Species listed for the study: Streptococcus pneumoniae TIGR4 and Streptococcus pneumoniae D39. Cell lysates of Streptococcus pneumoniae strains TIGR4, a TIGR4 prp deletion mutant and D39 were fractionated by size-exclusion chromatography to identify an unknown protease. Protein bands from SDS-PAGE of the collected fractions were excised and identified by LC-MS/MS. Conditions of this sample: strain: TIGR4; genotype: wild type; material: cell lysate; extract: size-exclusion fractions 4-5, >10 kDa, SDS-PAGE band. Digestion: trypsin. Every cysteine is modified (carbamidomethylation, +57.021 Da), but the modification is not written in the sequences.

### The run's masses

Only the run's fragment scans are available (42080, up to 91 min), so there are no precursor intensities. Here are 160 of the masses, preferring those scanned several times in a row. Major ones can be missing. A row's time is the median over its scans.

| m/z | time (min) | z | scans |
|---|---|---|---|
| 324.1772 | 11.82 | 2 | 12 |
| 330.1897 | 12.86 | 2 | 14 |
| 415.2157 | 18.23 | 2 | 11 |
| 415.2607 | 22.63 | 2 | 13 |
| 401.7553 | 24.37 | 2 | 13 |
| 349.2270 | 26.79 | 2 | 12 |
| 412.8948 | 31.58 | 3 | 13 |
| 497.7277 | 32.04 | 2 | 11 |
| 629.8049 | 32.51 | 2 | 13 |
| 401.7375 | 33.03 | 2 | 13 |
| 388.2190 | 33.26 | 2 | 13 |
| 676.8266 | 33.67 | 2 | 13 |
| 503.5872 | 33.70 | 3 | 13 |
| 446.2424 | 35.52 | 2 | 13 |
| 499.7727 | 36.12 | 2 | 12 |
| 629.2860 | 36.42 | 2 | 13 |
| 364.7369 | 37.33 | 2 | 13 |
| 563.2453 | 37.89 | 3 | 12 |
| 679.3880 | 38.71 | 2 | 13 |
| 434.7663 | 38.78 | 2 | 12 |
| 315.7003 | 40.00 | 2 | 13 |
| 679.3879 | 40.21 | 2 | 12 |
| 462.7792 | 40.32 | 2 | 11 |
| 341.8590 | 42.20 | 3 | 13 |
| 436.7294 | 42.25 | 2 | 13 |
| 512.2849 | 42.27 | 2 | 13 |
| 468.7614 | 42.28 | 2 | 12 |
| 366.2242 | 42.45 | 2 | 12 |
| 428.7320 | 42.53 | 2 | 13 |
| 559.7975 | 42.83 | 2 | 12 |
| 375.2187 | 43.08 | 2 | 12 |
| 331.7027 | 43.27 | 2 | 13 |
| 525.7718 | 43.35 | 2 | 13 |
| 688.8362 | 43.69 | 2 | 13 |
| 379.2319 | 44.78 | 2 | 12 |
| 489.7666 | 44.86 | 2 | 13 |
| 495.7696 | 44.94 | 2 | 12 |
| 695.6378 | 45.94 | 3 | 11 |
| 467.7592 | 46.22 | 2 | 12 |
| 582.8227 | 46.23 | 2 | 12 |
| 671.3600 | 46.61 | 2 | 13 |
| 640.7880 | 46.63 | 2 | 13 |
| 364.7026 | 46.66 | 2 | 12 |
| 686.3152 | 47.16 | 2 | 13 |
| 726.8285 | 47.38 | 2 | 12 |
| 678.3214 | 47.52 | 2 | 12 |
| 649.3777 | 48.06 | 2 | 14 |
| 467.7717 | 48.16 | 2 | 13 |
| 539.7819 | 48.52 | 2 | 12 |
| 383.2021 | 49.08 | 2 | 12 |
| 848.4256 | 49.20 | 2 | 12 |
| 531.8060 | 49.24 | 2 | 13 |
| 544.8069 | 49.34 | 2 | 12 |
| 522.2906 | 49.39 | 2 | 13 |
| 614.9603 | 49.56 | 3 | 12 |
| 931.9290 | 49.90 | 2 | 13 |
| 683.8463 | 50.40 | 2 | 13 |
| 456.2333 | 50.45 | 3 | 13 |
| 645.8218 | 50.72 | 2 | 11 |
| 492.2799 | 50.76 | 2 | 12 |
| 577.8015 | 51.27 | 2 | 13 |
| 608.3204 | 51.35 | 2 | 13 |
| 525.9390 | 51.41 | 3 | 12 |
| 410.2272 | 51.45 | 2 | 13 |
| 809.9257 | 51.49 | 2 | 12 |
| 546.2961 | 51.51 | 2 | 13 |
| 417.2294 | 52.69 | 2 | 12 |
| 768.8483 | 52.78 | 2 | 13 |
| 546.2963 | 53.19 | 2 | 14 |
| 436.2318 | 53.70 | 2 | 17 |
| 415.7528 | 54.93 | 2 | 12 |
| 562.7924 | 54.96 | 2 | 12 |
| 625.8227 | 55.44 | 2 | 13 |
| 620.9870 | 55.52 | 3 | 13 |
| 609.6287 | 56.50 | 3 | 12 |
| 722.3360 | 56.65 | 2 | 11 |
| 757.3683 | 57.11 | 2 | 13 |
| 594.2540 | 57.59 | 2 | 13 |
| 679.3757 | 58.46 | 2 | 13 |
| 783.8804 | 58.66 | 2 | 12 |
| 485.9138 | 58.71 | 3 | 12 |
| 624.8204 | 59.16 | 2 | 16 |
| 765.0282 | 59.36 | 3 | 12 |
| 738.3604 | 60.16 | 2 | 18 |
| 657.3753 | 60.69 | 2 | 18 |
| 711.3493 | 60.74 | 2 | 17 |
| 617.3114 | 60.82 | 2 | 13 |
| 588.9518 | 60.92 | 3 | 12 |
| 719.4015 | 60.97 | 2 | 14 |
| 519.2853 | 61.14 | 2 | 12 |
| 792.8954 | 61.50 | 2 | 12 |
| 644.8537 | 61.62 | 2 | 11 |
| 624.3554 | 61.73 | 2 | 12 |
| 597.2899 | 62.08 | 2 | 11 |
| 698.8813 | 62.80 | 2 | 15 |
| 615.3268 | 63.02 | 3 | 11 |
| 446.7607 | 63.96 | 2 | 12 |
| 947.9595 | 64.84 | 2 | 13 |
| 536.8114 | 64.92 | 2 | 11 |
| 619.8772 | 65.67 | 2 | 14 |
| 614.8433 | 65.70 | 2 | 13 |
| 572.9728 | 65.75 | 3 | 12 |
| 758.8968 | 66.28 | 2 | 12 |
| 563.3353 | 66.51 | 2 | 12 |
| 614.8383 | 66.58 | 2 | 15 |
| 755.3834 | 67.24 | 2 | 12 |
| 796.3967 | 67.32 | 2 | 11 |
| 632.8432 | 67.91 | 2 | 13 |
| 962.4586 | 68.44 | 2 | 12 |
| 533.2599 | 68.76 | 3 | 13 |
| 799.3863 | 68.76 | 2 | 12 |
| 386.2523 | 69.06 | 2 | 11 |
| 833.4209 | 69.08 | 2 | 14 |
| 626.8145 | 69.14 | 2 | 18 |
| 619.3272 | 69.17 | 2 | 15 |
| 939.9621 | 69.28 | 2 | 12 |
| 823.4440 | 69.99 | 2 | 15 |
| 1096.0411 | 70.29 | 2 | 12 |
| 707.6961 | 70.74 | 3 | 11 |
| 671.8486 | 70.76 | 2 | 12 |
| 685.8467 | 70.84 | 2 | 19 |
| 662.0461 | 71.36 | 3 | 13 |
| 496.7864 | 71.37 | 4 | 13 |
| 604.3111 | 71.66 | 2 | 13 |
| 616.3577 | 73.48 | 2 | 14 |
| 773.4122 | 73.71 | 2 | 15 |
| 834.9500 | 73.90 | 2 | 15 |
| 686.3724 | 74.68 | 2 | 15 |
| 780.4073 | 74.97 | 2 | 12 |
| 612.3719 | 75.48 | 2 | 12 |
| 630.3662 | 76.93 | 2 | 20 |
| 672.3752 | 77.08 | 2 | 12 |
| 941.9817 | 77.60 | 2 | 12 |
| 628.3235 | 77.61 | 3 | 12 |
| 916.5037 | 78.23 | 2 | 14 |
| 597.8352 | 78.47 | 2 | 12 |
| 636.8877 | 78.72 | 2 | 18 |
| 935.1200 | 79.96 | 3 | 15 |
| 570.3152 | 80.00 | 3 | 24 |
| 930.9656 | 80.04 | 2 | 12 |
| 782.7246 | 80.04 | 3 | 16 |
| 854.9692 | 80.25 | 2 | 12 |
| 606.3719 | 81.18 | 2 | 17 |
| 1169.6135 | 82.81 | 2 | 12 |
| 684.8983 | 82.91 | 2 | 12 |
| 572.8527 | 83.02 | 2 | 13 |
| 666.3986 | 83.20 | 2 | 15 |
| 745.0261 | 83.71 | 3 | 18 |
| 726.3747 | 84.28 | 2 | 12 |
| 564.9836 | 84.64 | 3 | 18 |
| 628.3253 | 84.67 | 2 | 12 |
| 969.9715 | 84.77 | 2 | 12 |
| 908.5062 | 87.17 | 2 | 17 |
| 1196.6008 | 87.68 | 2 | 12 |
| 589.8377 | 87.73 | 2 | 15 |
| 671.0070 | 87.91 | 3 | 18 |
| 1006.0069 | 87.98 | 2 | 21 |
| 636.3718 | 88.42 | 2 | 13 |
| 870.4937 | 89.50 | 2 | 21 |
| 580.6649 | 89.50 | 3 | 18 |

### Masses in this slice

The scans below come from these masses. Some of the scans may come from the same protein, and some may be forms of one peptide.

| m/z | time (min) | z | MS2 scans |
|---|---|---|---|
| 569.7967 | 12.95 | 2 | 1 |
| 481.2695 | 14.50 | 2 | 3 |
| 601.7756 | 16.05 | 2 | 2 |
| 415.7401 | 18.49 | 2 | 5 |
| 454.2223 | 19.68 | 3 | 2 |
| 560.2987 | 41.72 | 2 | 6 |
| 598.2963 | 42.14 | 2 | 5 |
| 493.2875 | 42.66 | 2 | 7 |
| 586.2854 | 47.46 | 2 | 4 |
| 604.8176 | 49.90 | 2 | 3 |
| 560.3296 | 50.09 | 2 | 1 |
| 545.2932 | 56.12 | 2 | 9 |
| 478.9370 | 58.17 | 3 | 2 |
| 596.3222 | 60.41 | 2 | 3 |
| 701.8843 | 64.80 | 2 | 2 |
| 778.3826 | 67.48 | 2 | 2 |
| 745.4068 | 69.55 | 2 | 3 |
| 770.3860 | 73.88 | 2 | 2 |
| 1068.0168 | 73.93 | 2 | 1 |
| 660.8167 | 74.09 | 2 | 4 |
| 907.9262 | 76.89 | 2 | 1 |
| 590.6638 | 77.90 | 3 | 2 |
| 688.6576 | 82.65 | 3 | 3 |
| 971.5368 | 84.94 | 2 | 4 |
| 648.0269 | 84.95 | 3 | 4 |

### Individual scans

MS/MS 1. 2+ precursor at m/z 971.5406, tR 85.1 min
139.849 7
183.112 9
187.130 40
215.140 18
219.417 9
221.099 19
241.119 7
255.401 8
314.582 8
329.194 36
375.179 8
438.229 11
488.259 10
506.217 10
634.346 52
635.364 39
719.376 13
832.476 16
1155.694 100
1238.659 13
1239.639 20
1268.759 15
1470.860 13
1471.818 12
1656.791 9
Plausible peptides:
  TIADASDLPIIIYNIPGR	0.90
Peak assignments: 329.194: y3, 719.376: y6, 832.476: y7, 1155.694: y10, 1268.759: y11, 1470.860: y13, 215.140: b2

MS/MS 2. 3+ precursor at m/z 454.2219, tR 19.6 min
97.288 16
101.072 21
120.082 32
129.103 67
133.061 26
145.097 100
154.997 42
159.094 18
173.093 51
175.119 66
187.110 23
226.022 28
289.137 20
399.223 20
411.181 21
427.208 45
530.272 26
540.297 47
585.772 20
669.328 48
Plausible peptides:
  TAEFDKELHDR	0.99
Peak assignments: 175.119: y1, 427.208: y3, 540.297: y4, 669.328: y5, 399.223: y6++, 530.272: y8++, 173.093: b2, 411.181: b7++, 585.772: y9-H2O++, 145.097: a2, 120.082: imm(F)

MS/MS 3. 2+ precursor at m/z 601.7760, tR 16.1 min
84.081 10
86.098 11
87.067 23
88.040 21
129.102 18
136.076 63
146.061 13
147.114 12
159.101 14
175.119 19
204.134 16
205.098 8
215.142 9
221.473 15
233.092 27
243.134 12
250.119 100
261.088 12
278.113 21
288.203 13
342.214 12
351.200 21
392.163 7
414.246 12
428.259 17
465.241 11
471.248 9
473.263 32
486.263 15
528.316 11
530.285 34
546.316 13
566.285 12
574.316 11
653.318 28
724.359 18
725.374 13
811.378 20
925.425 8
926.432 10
Plausible peptides:
  NYNSASTNFGK	0.99
Peak assignments: 147.114: y1, 204.134: y2, 351.200: y3, 465.241: y4, 566.285: y5, 653.318: y6, 724.359: y7, 811.378: y8, 925.425: y9, 278.113: b2, 392.163: b3, 129.102: y1-H2O, 261.088: b2-NH3, 250.119: a2, 84.081: imm(K-NH3), 136.076: imm(Y)

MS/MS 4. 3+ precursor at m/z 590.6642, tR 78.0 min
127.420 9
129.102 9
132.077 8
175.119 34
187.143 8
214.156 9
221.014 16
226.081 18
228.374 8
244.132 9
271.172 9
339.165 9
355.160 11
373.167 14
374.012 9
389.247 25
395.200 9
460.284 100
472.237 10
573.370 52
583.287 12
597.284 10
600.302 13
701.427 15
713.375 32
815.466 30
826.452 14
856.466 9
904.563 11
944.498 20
Plausible peptides:
  DKEVQLLENQLATLR	0.99
Peak assignments: 175.119: y1, 389.247: y3, 460.284: y4, 573.370: y5, 701.427: y6, 815.466: y7, 944.498: y8, 244.132: b2, 373.167: b3, 472.237: b4, 600.302: b5, 713.375: b6, 826.452: b7, 271.172: y2-NH3, 355.160: b3-H2O

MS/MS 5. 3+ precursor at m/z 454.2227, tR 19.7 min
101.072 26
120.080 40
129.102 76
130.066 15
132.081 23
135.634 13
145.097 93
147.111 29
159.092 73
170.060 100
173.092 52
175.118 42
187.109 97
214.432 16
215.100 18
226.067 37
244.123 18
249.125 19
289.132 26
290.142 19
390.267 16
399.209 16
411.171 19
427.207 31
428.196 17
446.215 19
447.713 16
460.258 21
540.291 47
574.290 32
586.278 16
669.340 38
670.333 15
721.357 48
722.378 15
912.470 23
The same precursor as scan 2 and at about the same time. Recurring here: scan 2's b2, y1, y3, y4 and y5.
Plausible peptides:
  TAEFDKELHDR	0.99
Peak assignments: 175.118: y1, 290.142: y2, 427.207: y3, 540.291: y4, 669.340: y5, 399.209: y6++, 912.470: y7, 173.092: b2, 586.278: y9-NH3++, 145.097: a2, 120.080: imm(F)

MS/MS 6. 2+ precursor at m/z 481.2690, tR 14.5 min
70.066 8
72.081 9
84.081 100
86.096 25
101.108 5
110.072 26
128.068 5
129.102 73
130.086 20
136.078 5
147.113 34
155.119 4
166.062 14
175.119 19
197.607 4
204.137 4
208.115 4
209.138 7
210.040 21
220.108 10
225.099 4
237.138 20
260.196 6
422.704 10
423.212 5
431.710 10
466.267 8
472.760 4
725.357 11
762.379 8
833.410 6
Plausible peptides: unassigned

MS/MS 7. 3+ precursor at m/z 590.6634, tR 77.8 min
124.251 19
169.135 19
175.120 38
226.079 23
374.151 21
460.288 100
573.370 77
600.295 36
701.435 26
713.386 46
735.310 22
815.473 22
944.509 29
Same precursor as scan 4 and at about the same time. The peaks in common include scan 4's b5, b6, y1, y4, y5, y6, y7 and y8.
Plausible peptides:
  DKEVQLLENQLATLR	0.99
Peak assignments: 175.120: y1, 460.288: y4, 573.370: y5, 701.435: y6, 815.473: y7, 944.509: y8, 600.295: b5, 713.386: b6

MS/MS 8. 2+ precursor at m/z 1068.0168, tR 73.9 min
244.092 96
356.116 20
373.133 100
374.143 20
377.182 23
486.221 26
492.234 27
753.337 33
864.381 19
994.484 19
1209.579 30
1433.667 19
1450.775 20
Plausible peptides:
  DQEIAQLQSQIQNFDTEK	0.90
Peak assignments: 492.234: y4, 753.337: y6, 994.484: y8, 1209.579: y10, 244.092: b2, 373.133: b3, 486.221: b4, 864.381: y7-NH3, 1433.667: y12-NH3, 356.116: b3-NH3

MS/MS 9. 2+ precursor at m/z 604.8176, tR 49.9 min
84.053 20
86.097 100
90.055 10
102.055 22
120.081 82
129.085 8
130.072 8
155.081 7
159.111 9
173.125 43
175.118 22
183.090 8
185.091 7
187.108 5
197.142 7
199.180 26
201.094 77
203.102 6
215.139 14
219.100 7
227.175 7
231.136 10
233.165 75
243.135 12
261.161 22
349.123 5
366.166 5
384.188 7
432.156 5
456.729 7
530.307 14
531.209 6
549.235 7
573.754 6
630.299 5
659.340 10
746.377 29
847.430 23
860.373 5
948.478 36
Plausible peptides:
  FLTTSENQLR	0.99
Peak assignments: 175.118: y1, 530.307: y4, 746.377: y6, 847.430: y7, 948.478: y8, 261.161: b2, 233.165: a2, 185.091: int. TT-H2O, 203.102: int. TT, 215.139: int. LT, 86.097: imm(L/I), 102.055: imm(E), 120.081: imm(F)

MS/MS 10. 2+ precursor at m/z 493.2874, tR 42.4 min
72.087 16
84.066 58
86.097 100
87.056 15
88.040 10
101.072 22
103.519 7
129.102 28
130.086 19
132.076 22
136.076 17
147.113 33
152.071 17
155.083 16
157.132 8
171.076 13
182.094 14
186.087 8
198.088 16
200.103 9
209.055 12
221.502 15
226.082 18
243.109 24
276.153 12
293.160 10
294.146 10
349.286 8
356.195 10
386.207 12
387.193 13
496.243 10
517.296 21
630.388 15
Plausible peptides:
  NQLLLQEK	0.99
Peak assignments: 147.113: y1, 276.153: y2, 517.296: y4, 630.388: y5, 243.109: b2, 356.195: b3, 129.102: y1-H2O, 130.086: y1-NH3, 386.207: y3-H2O, 387.193: y3-NH3, 226.082: b2-NH3, 87.056: a1, 86.097: imm(L/I), 101.072: imm(Q)

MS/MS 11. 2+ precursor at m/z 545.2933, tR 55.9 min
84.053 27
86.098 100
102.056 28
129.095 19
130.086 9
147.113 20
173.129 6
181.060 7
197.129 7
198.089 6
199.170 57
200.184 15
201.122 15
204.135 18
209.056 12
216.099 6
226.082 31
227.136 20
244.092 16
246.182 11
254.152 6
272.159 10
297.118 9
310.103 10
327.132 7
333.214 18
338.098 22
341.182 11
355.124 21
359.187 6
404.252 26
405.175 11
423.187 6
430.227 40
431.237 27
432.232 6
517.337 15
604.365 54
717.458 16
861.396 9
Plausible peptides:
  ENELSLASVK	0.99
Peak assignments: 147.113: y1, 246.182: y2, 333.214: y3, 404.252: y4, 517.337: y5, 604.365: y6, 717.458: y7, 244.092: b2, 130.086: y1-NH3, 226.082: b2-H2O, 355.124: b3-H2O, 102.056: a1, 216.099: a2, 173.129: int. LS-CO, 201.122: int. LS, 254.152: int. SLA-H2O, 272.159: int. SLA, 86.098: imm(L/I)

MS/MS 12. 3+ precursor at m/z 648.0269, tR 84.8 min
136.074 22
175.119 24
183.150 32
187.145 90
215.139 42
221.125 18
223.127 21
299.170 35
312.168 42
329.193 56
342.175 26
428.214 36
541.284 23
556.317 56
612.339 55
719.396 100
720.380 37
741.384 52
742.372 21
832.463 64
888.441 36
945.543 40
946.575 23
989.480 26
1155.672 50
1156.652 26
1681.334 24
The same neutral mass as scan 1, at another charge and at about the same time. The peaks in common include scan 1's b2, y3, y7 and y10.
Plausible peptides:
  TIADASDLPIIIYNIPGR	0.90
Peak assignments: 175.119: y1, 329.193: y3, 556.317: y5, 832.463: y7, 945.543: y8, 1155.672: y10, 215.139: b2, 312.168: y3-NH3, 187.145: a2, 136.074: imm(Y)

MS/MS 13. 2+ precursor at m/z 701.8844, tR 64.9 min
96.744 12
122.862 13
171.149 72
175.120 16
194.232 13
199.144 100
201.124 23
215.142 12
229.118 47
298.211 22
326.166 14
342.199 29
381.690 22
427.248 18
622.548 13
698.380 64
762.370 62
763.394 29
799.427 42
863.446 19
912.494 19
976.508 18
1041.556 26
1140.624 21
Plausible peptides:
  VVVELTPETM(ox)LR	0.99
Peak assignments: 175.120: y1, 762.370: y6, 381.690: y6++, 863.446: y7, 976.508: y8, 199.144: b2, 298.211: b3, 427.248: b4, 698.380: y6-CH4SO, 799.427: y7-CH4SO, 1041.556: y9-CH4SO, 1140.624: y10-CH4SO, 171.149: a2, 201.124: int. VE-CO, 229.118: int. VE, 342.199: int. VEL

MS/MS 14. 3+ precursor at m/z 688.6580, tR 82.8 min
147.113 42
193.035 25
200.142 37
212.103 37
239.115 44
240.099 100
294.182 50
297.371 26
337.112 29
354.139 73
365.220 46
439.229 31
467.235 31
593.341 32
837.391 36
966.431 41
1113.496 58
Plausible peptides:
  EQNIDITHFEEDLDAFK	0.90
Peak assignments: 147.113: y1, 294.182: y2, 365.220: y3, 593.341: y5, 837.391: y7, 966.431: y8, 1113.496: y9, 240.099: b2-H2O, 354.139: b3-H2O, 239.115: int. TH

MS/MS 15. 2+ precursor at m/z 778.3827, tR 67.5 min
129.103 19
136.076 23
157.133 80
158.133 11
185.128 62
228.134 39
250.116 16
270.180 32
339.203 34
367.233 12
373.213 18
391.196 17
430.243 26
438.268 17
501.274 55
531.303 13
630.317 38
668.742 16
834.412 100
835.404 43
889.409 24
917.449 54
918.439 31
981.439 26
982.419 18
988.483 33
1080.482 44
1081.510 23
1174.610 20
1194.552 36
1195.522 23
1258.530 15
Plausible peptides:
  AILNYM(ox)GFEAGPTR	0.99
Peak assignments: 373.213: y3, 430.243: y4, 501.274: y5, 630.317: y6, 834.412: y8, 981.439: y9, 1258.530: y11, 185.128: b2, 1194.552: y11-CH4SO, 157.133: a2, 228.134: int. LN, 391.196: int. LNY, 136.076: imm(Y)

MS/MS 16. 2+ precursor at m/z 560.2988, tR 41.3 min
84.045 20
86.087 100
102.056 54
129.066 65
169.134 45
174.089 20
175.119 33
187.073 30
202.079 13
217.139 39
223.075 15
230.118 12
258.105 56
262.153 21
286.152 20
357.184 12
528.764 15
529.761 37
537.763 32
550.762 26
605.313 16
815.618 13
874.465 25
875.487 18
Plausible peptides: unidentified

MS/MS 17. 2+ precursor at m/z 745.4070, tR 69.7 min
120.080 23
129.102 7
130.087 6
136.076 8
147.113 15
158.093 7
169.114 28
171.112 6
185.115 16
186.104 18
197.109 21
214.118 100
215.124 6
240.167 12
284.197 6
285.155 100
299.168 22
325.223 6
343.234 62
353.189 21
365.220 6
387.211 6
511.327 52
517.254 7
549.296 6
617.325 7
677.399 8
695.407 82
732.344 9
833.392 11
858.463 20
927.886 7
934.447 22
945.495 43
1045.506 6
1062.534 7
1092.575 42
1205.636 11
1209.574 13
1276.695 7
Plausible peptides:
  VNALFSYPSPAPVK	0.99
Peak assignments: 147.113: y1, 343.234: y3, 511.327: y5, 695.407: y7, 858.463: y8, 945.495: y9, 1092.575: y10, 1205.636: y11, 1276.695: y12, 214.118: b2, 285.155: b3, 129.102: y1-H2O, 130.087: y1-NH3, 325.223: y3-H2O, 677.399: y7-H2O, 299.168: int. NAL, 365.220: int. PAPV, 120.080: imm(F), 136.076: imm(Y), 215.124: b2 isotope

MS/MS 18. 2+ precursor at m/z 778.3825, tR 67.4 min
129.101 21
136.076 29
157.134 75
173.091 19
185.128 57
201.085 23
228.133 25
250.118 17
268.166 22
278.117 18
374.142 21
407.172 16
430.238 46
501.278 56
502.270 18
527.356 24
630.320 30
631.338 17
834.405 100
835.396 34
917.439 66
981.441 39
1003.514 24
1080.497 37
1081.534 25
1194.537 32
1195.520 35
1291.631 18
The same precursor as scan 15 and at about the same time. Recurring here: that scan's b2, y4, y5, y6, y8 and y9.
Plausible peptides:
  AILNYM(ox)GFEAGPTR	0.90
Peak assignments: 430.238: y4, 501.278: y5, 630.320: y6, 834.405: y8, 981.441: y9, 185.128: b2, 917.439: y9-CH4SO, 157.134: a2, 173.091: int. EA-CO, 201.085: int. EA, 228.133: int. LN, 136.076: imm(Y)

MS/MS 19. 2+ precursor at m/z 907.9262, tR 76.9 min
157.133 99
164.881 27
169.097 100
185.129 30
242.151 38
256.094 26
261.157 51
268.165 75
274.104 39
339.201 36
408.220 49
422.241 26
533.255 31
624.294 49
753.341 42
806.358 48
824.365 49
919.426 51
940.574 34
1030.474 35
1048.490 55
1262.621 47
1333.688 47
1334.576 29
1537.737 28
Plausible peptides:
  AIGESLEQYAESEFNK	0.90
Peak assignments: 261.157: y2, 408.220: y3, 624.294: y5, 753.341: y6, 824.365: y7, 185.129: b2, 242.151: b3, 806.358: y7-H2O, 157.133: a2, 256.094: int. GES-H2O, 274.104: int. GES

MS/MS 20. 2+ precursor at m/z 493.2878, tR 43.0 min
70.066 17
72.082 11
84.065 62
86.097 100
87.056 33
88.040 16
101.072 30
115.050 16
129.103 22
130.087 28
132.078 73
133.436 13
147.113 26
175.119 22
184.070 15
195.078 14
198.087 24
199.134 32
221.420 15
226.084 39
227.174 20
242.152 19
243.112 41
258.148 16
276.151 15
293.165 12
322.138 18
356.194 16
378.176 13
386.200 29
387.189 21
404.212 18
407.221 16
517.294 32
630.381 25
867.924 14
The same precursor as scan 10. The peaks in common include scan 10's b2, b3, y1, y2, y4 and y5.
Plausible peptides:
  NQLLLQEK	0.99
Peak assignments: 147.113: y1, 276.151: y2, 404.212: y3, 517.294: y4, 630.381: y5, 243.112: b2, 356.194: b3, 129.103: y1-H2O, 130.087: y1-NH3, 258.148: y2-H2O, 386.200: y3-H2O, 387.189: y3-NH3, 226.084: b2-NH3, 87.056: a1, 227.174: int. LL, 86.097: imm(L/I), 101.072: imm(Q)

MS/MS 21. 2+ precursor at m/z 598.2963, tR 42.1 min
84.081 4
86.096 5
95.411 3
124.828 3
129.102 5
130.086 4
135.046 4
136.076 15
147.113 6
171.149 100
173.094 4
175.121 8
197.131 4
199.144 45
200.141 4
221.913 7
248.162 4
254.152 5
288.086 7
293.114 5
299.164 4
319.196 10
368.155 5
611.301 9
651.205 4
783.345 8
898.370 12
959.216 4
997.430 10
Plausible peptides:
  VVVDGDYEATK	0.99
Peak assignments: 147.113: y1, 248.162: y2, 319.196: y3, 611.301: y5, 783.345: y7, 898.370: y8, 997.430: y9, 199.144: b2, 129.102: y1-H2O, 130.086: y1-NH3, 171.149: a2, 293.114: int. YE, 84.081: imm(K-NH3), 136.076: imm(Y)

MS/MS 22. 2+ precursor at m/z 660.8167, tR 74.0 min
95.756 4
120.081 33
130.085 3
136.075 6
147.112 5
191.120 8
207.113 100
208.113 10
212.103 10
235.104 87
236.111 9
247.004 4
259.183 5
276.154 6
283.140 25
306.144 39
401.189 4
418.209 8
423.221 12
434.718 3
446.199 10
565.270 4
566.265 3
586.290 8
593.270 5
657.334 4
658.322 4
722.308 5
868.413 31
Plausible peptides:
  SFAFPNAYFEK	0.99
Peak assignments: 147.112: y1, 276.154: y2, 423.221: y3, 586.290: y4, 868.413: y7, 434.718: y7++, 235.104: b2, 306.144: b3, 130.085: y1-NH3, 207.113: a2, 212.103: int. PN, 283.140: int. PNA, 446.199: int. PNAY, 593.270: int. PNAYF, 722.308: int. PNAYFE, 120.081: imm(F), 136.075: imm(Y)

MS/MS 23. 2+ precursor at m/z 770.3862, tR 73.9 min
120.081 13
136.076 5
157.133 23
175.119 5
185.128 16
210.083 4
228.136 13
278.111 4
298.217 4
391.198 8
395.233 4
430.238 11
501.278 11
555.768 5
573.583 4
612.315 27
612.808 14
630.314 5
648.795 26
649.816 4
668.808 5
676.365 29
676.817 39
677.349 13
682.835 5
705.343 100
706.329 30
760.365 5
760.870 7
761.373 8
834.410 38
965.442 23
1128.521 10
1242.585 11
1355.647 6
Against scan 18, this peptide measures about 15.99 Da lighter. Shared peaks include that scan's b2, y4, y5, y6 and y8. Moved by the same mass: that scan's y9 to 965.442.
Plausible peptides:
  AILNYMGFEAGPTR	0.99
Peak assignments: 175.119: y1, 430.238: y4, 501.278: y5, 630.314: y6, 834.410: y8, 965.442: y9, 1128.521: y10, 1355.647: y12, 185.128: b2, 298.217: b3, 612.315: y6-H2O, 760.365: y7-NH3, 395.233: b4-NH3, 157.133: a2, 761.373: precursor-H2O++, 391.198: int. LNY, 120.081: imm(F), 136.076: imm(Y)

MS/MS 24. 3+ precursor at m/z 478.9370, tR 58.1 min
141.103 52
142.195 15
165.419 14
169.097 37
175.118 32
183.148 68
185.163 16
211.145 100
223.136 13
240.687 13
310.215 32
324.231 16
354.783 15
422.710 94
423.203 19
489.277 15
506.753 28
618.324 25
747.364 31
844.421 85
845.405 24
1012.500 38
Plausible peptides:
  LPLVPAPEEDAKR	0.99
Peak assignments: 175.118: y1, 489.277: y4, 618.324: y5, 747.364: y6, 844.421: y7, 422.710: y7++, 1012.500: y9, 506.753: y9++, 211.145: b2, 324.231: b3, 183.148: a2, 141.103: int. PA-CO, 169.097: int. PA, 310.215: int. PLV

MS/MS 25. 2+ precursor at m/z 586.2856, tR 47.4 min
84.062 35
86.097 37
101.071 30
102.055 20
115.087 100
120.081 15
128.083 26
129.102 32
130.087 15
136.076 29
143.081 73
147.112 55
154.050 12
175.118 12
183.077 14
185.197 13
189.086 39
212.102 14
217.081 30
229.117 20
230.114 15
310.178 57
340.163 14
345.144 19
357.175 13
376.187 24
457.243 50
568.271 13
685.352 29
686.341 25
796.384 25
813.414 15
Plausible peptides:
  AASEQVEFYK	0.99
Peak assignments: 147.112: y1, 310.178: y2, 457.243: y3, 685.352: y5, 813.414: y6, 143.081: b2, 230.114: b3, 129.102: y1-H2O, 130.087: y1-NH3, 796.384: y6-NH3, 212.102: b3-H2O, 568.271: b6-H2O, 115.087: a2, 189.086: int. SE-CO, 217.081: int. SE, 229.117: int. VE, 357.175: int. EQV, 376.187: int. VEF, 101.071: imm(Q), 102.055: imm(E), 120.081: imm(F), 136.076: imm(Y)

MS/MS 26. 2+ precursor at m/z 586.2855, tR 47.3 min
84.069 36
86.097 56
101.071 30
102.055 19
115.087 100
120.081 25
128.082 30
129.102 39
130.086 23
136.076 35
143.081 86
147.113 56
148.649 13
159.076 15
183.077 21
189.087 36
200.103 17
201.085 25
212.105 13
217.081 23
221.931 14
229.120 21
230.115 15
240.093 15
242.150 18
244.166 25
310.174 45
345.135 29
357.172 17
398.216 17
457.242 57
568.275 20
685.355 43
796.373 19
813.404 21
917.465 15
Same precursor as scan 25 and at about the same time. Shared peaks include that scan's b2, b3, y1, y2, y3, y5 and y6.
Plausible peptides:
  AASEQVEFYK	0.99
Peak assignments: 147.113: y1, 310.174: y2, 457.242: y3, 685.355: y5, 813.404: y6, 143.081: b2, 230.115: b3, 129.102: y1-H2O, 130.086: y1-NH3, 796.373: y6-NH3, 212.105: b3-H2O, 568.275: b6-H2O, 115.087: a2, 159.076: int. AS, 189.087: int. SE-CO, 217.081: int. SE, 101.071: imm(Q), 102.055: imm(E), 120.081: imm(F), 136.076: imm(Y)

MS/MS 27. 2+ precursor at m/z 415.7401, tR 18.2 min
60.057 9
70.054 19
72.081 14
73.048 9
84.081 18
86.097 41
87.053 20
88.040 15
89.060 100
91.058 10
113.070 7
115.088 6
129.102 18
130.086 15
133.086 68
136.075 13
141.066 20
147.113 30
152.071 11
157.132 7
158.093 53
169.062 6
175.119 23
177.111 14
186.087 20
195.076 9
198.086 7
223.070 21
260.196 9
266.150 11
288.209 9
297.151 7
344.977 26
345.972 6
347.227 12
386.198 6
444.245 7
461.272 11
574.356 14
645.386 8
Plausible peptides:
  NAALNSLK	0.99
Peak assignments: 147.113: y1, 260.196: y2, 347.227: y3, 461.272: y4, 574.356: y5, 186.087: b2, 129.102: y1-H2O, 130.086: y1-NH3, 444.245: y4-NH3, 169.062: b2-NH3, 158.093: a2, 84.081: imm(K-NH3), 86.097: imm(L/I)

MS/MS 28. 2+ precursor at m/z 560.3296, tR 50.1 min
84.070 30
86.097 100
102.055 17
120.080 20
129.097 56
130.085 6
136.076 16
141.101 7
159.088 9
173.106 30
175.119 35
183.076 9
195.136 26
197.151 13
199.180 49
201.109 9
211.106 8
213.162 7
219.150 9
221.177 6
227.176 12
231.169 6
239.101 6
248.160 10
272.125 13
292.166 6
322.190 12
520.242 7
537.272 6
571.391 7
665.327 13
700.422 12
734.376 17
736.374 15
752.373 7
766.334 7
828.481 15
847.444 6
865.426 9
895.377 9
Plausible peptides:
  YKQELALVR	0.99
Peak assignments: 175.119: y1, 571.391: y5, 700.422: y6, 828.481: y7, 292.166: b2, 86.097: imm(L/I), 102.055: imm(E), 136.076: imm(Y)

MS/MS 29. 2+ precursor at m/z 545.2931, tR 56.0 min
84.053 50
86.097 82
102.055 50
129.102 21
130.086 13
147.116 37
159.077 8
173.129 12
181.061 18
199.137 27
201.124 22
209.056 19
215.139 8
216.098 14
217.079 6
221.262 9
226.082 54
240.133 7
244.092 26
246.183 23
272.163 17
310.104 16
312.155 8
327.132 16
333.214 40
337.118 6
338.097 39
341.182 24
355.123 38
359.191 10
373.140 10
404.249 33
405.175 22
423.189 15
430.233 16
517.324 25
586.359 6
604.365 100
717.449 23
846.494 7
Same precursor as scan 11 and at about the same time. The peaks in common include scan 11's b2, y1, y2, y3, y4, y6 and y7.
Plausible peptides:
  ENELSLASVK	0.99
Peak assignments: 147.116: y1, 246.183: y2, 333.214: y3, 404.249: y4, 604.365: y6, 717.449: y7, 846.494: y8, 244.092: b2, 373.140: b3, 129.102: y1-H2O, 130.086: y1-NH3, 586.359: y6-H2O, 226.082: b2-H2O, 355.123: b3-H2O, 102.055: a1, 216.098: a2, 159.077: int. AS, 173.129: int. LS-CO, 201.124: int. LS, 272.163: int. SLA, 359.191: int. SLAS, 86.097: imm(L/I)

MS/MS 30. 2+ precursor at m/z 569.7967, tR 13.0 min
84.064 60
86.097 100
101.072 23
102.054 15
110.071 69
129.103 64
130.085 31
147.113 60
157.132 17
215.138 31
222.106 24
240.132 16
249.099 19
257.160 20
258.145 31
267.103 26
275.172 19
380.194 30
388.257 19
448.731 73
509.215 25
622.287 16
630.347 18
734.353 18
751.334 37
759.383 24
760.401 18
Plausible peptides:
  LEHENQLQK	0.99
Peak assignments: 147.113: y1, 275.172: y2, 388.257: y3, 630.347: y5, 448.731: y7++, 380.194: b3, 751.334: b6, 129.103: y1-H2O, 130.085: y1-NH3, 257.160: y2-H2O, 258.145: y2-NH3, 215.138: a2, 86.097: imm(L/I), 101.072: imm(Q), 102.054: imm(E), 110.071: imm(H)

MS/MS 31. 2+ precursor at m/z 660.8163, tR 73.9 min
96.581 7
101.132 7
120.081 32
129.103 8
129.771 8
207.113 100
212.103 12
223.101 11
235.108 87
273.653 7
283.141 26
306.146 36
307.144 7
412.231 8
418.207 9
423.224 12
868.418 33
Same precursor as scan 22 and at about the same time. The peaks in common include that scan's b2, b3, y3 and y7.
Plausible peptides:
  SFAFPNAYFEK	0.90
Peak assignments: 423.224: y3, 868.418: y7, 235.108: b2, 306.146: b3, 129.103: y1-H2O, 207.113: a2, 212.103: int. PN, 283.141: int. PNA, 120.081: imm(F)

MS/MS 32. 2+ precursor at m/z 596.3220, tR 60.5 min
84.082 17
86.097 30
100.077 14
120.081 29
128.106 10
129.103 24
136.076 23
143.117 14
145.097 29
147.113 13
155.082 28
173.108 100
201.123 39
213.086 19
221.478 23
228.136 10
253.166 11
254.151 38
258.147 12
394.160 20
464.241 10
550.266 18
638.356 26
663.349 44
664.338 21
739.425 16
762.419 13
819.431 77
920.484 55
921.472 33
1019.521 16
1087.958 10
Plausible peptides:
  ATVTGVLRPDY	0.99
Peak assignments: 394.160: y3, 550.266: y4, 663.349: y5, 762.419: y6, 819.431: y7, 920.484: y8, 155.082: b2-H2O, 254.151: b3-H2O, 145.097: a2, 201.123: int. TV, 213.086: int. PD, 258.147: int. VTG, 86.097: imm(L/I), 136.076: imm(Y)

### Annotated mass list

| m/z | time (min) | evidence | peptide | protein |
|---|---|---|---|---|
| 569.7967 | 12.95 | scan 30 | LEHENQLQK | Conserved domain protein (A0A0H2UQB9) |
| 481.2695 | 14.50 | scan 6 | unknown | - |
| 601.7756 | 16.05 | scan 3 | NYNSASTNFGK | Conserved domain protein (A0A0H2UQB9) |
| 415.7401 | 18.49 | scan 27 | NAALNSLK | Conserved domain protein (A0A0H2UQB9) |
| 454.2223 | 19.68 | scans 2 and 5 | TAEFDKELHDR | Conserved domain protein (A0A0H2UQB9) |
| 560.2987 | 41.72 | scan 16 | unknown | - |
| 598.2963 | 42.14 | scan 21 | VVVDGDYEATK | dapA |
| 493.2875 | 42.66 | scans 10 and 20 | NQLLLQEK | Conserved domain protein (A0A0H2UQB9) |
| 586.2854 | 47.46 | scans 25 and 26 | AASEQVEFYK | Conserved domain protein (A0A0H2UQB9) |
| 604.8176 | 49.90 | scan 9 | FLTTSENQLR | Conserved domain protein (A0A0H2UQB9) |
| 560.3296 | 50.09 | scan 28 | YKQELALVR | Conserved domain protein (A0A0H2UQB9) |
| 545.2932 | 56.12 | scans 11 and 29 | ENELSLASVK | Conserved domain protein (A0A0H2UQB9) |
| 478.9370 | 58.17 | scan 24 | LPLVPAPEEDAKR | dapA |
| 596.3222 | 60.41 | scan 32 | ATVTGVLRPDY | dapA |
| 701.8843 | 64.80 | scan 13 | VVVELTPETM(ox)LR | dapA |
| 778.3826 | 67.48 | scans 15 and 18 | AILNYM(ox)GFEAGPTR | dapA |
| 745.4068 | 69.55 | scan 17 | VNALFSYPSPAPVK | dapA |
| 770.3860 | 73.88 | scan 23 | AILNYMGFEAGPTR | dapA |
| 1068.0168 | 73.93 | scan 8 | DQEIAQLQSQIQNFDTEK | Conserved domain protein (A0A0H2UQB9) |
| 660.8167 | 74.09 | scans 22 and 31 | SFAFPNAYFEK | Conserved domain protein (A0A0H2UQB9) |
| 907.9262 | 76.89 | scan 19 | AIGESLEQYAESEFNK | Conserved domain protein (A0A0H2UQB9) |
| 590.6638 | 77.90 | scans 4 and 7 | DKEVQLLENQLATLR | Conserved domain protein (A0A0H2UQB9) |
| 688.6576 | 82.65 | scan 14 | EQNIDITHFEEDLDAFK | Conserved domain protein (A0A0H2UQB9) |
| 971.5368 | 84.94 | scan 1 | TIADASDLPIIIYNIPGR | dapA |
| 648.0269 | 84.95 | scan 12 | TIADASDLPIIIYNIPGR | dapA |

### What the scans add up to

- Scans 1, 12, 13, 15, 17, 18, 21, 23, 24 and 32: 7 peptides of 4-hydroxy-tetrahydrodipicolinate synthase (dapA, Q97R25). These scans cover residues 128-157, 246-286 and 290-311 of its 311 residues.
- Scans 2, 3, 4, 5, 7, 8, 9, 10, 11, 14, 19, 20, 22, 25, 26, 27, 28, 29, 30 and 31: 14 peptides of Conserved domain protein (SP_1213, A0A0H2UQB9). These scans cover residues 29-39, 63-80, 99-122, 136-153, 162-171, 181-196, 199-209, 317-350, 356-366 and 384-393 of its 424 residues.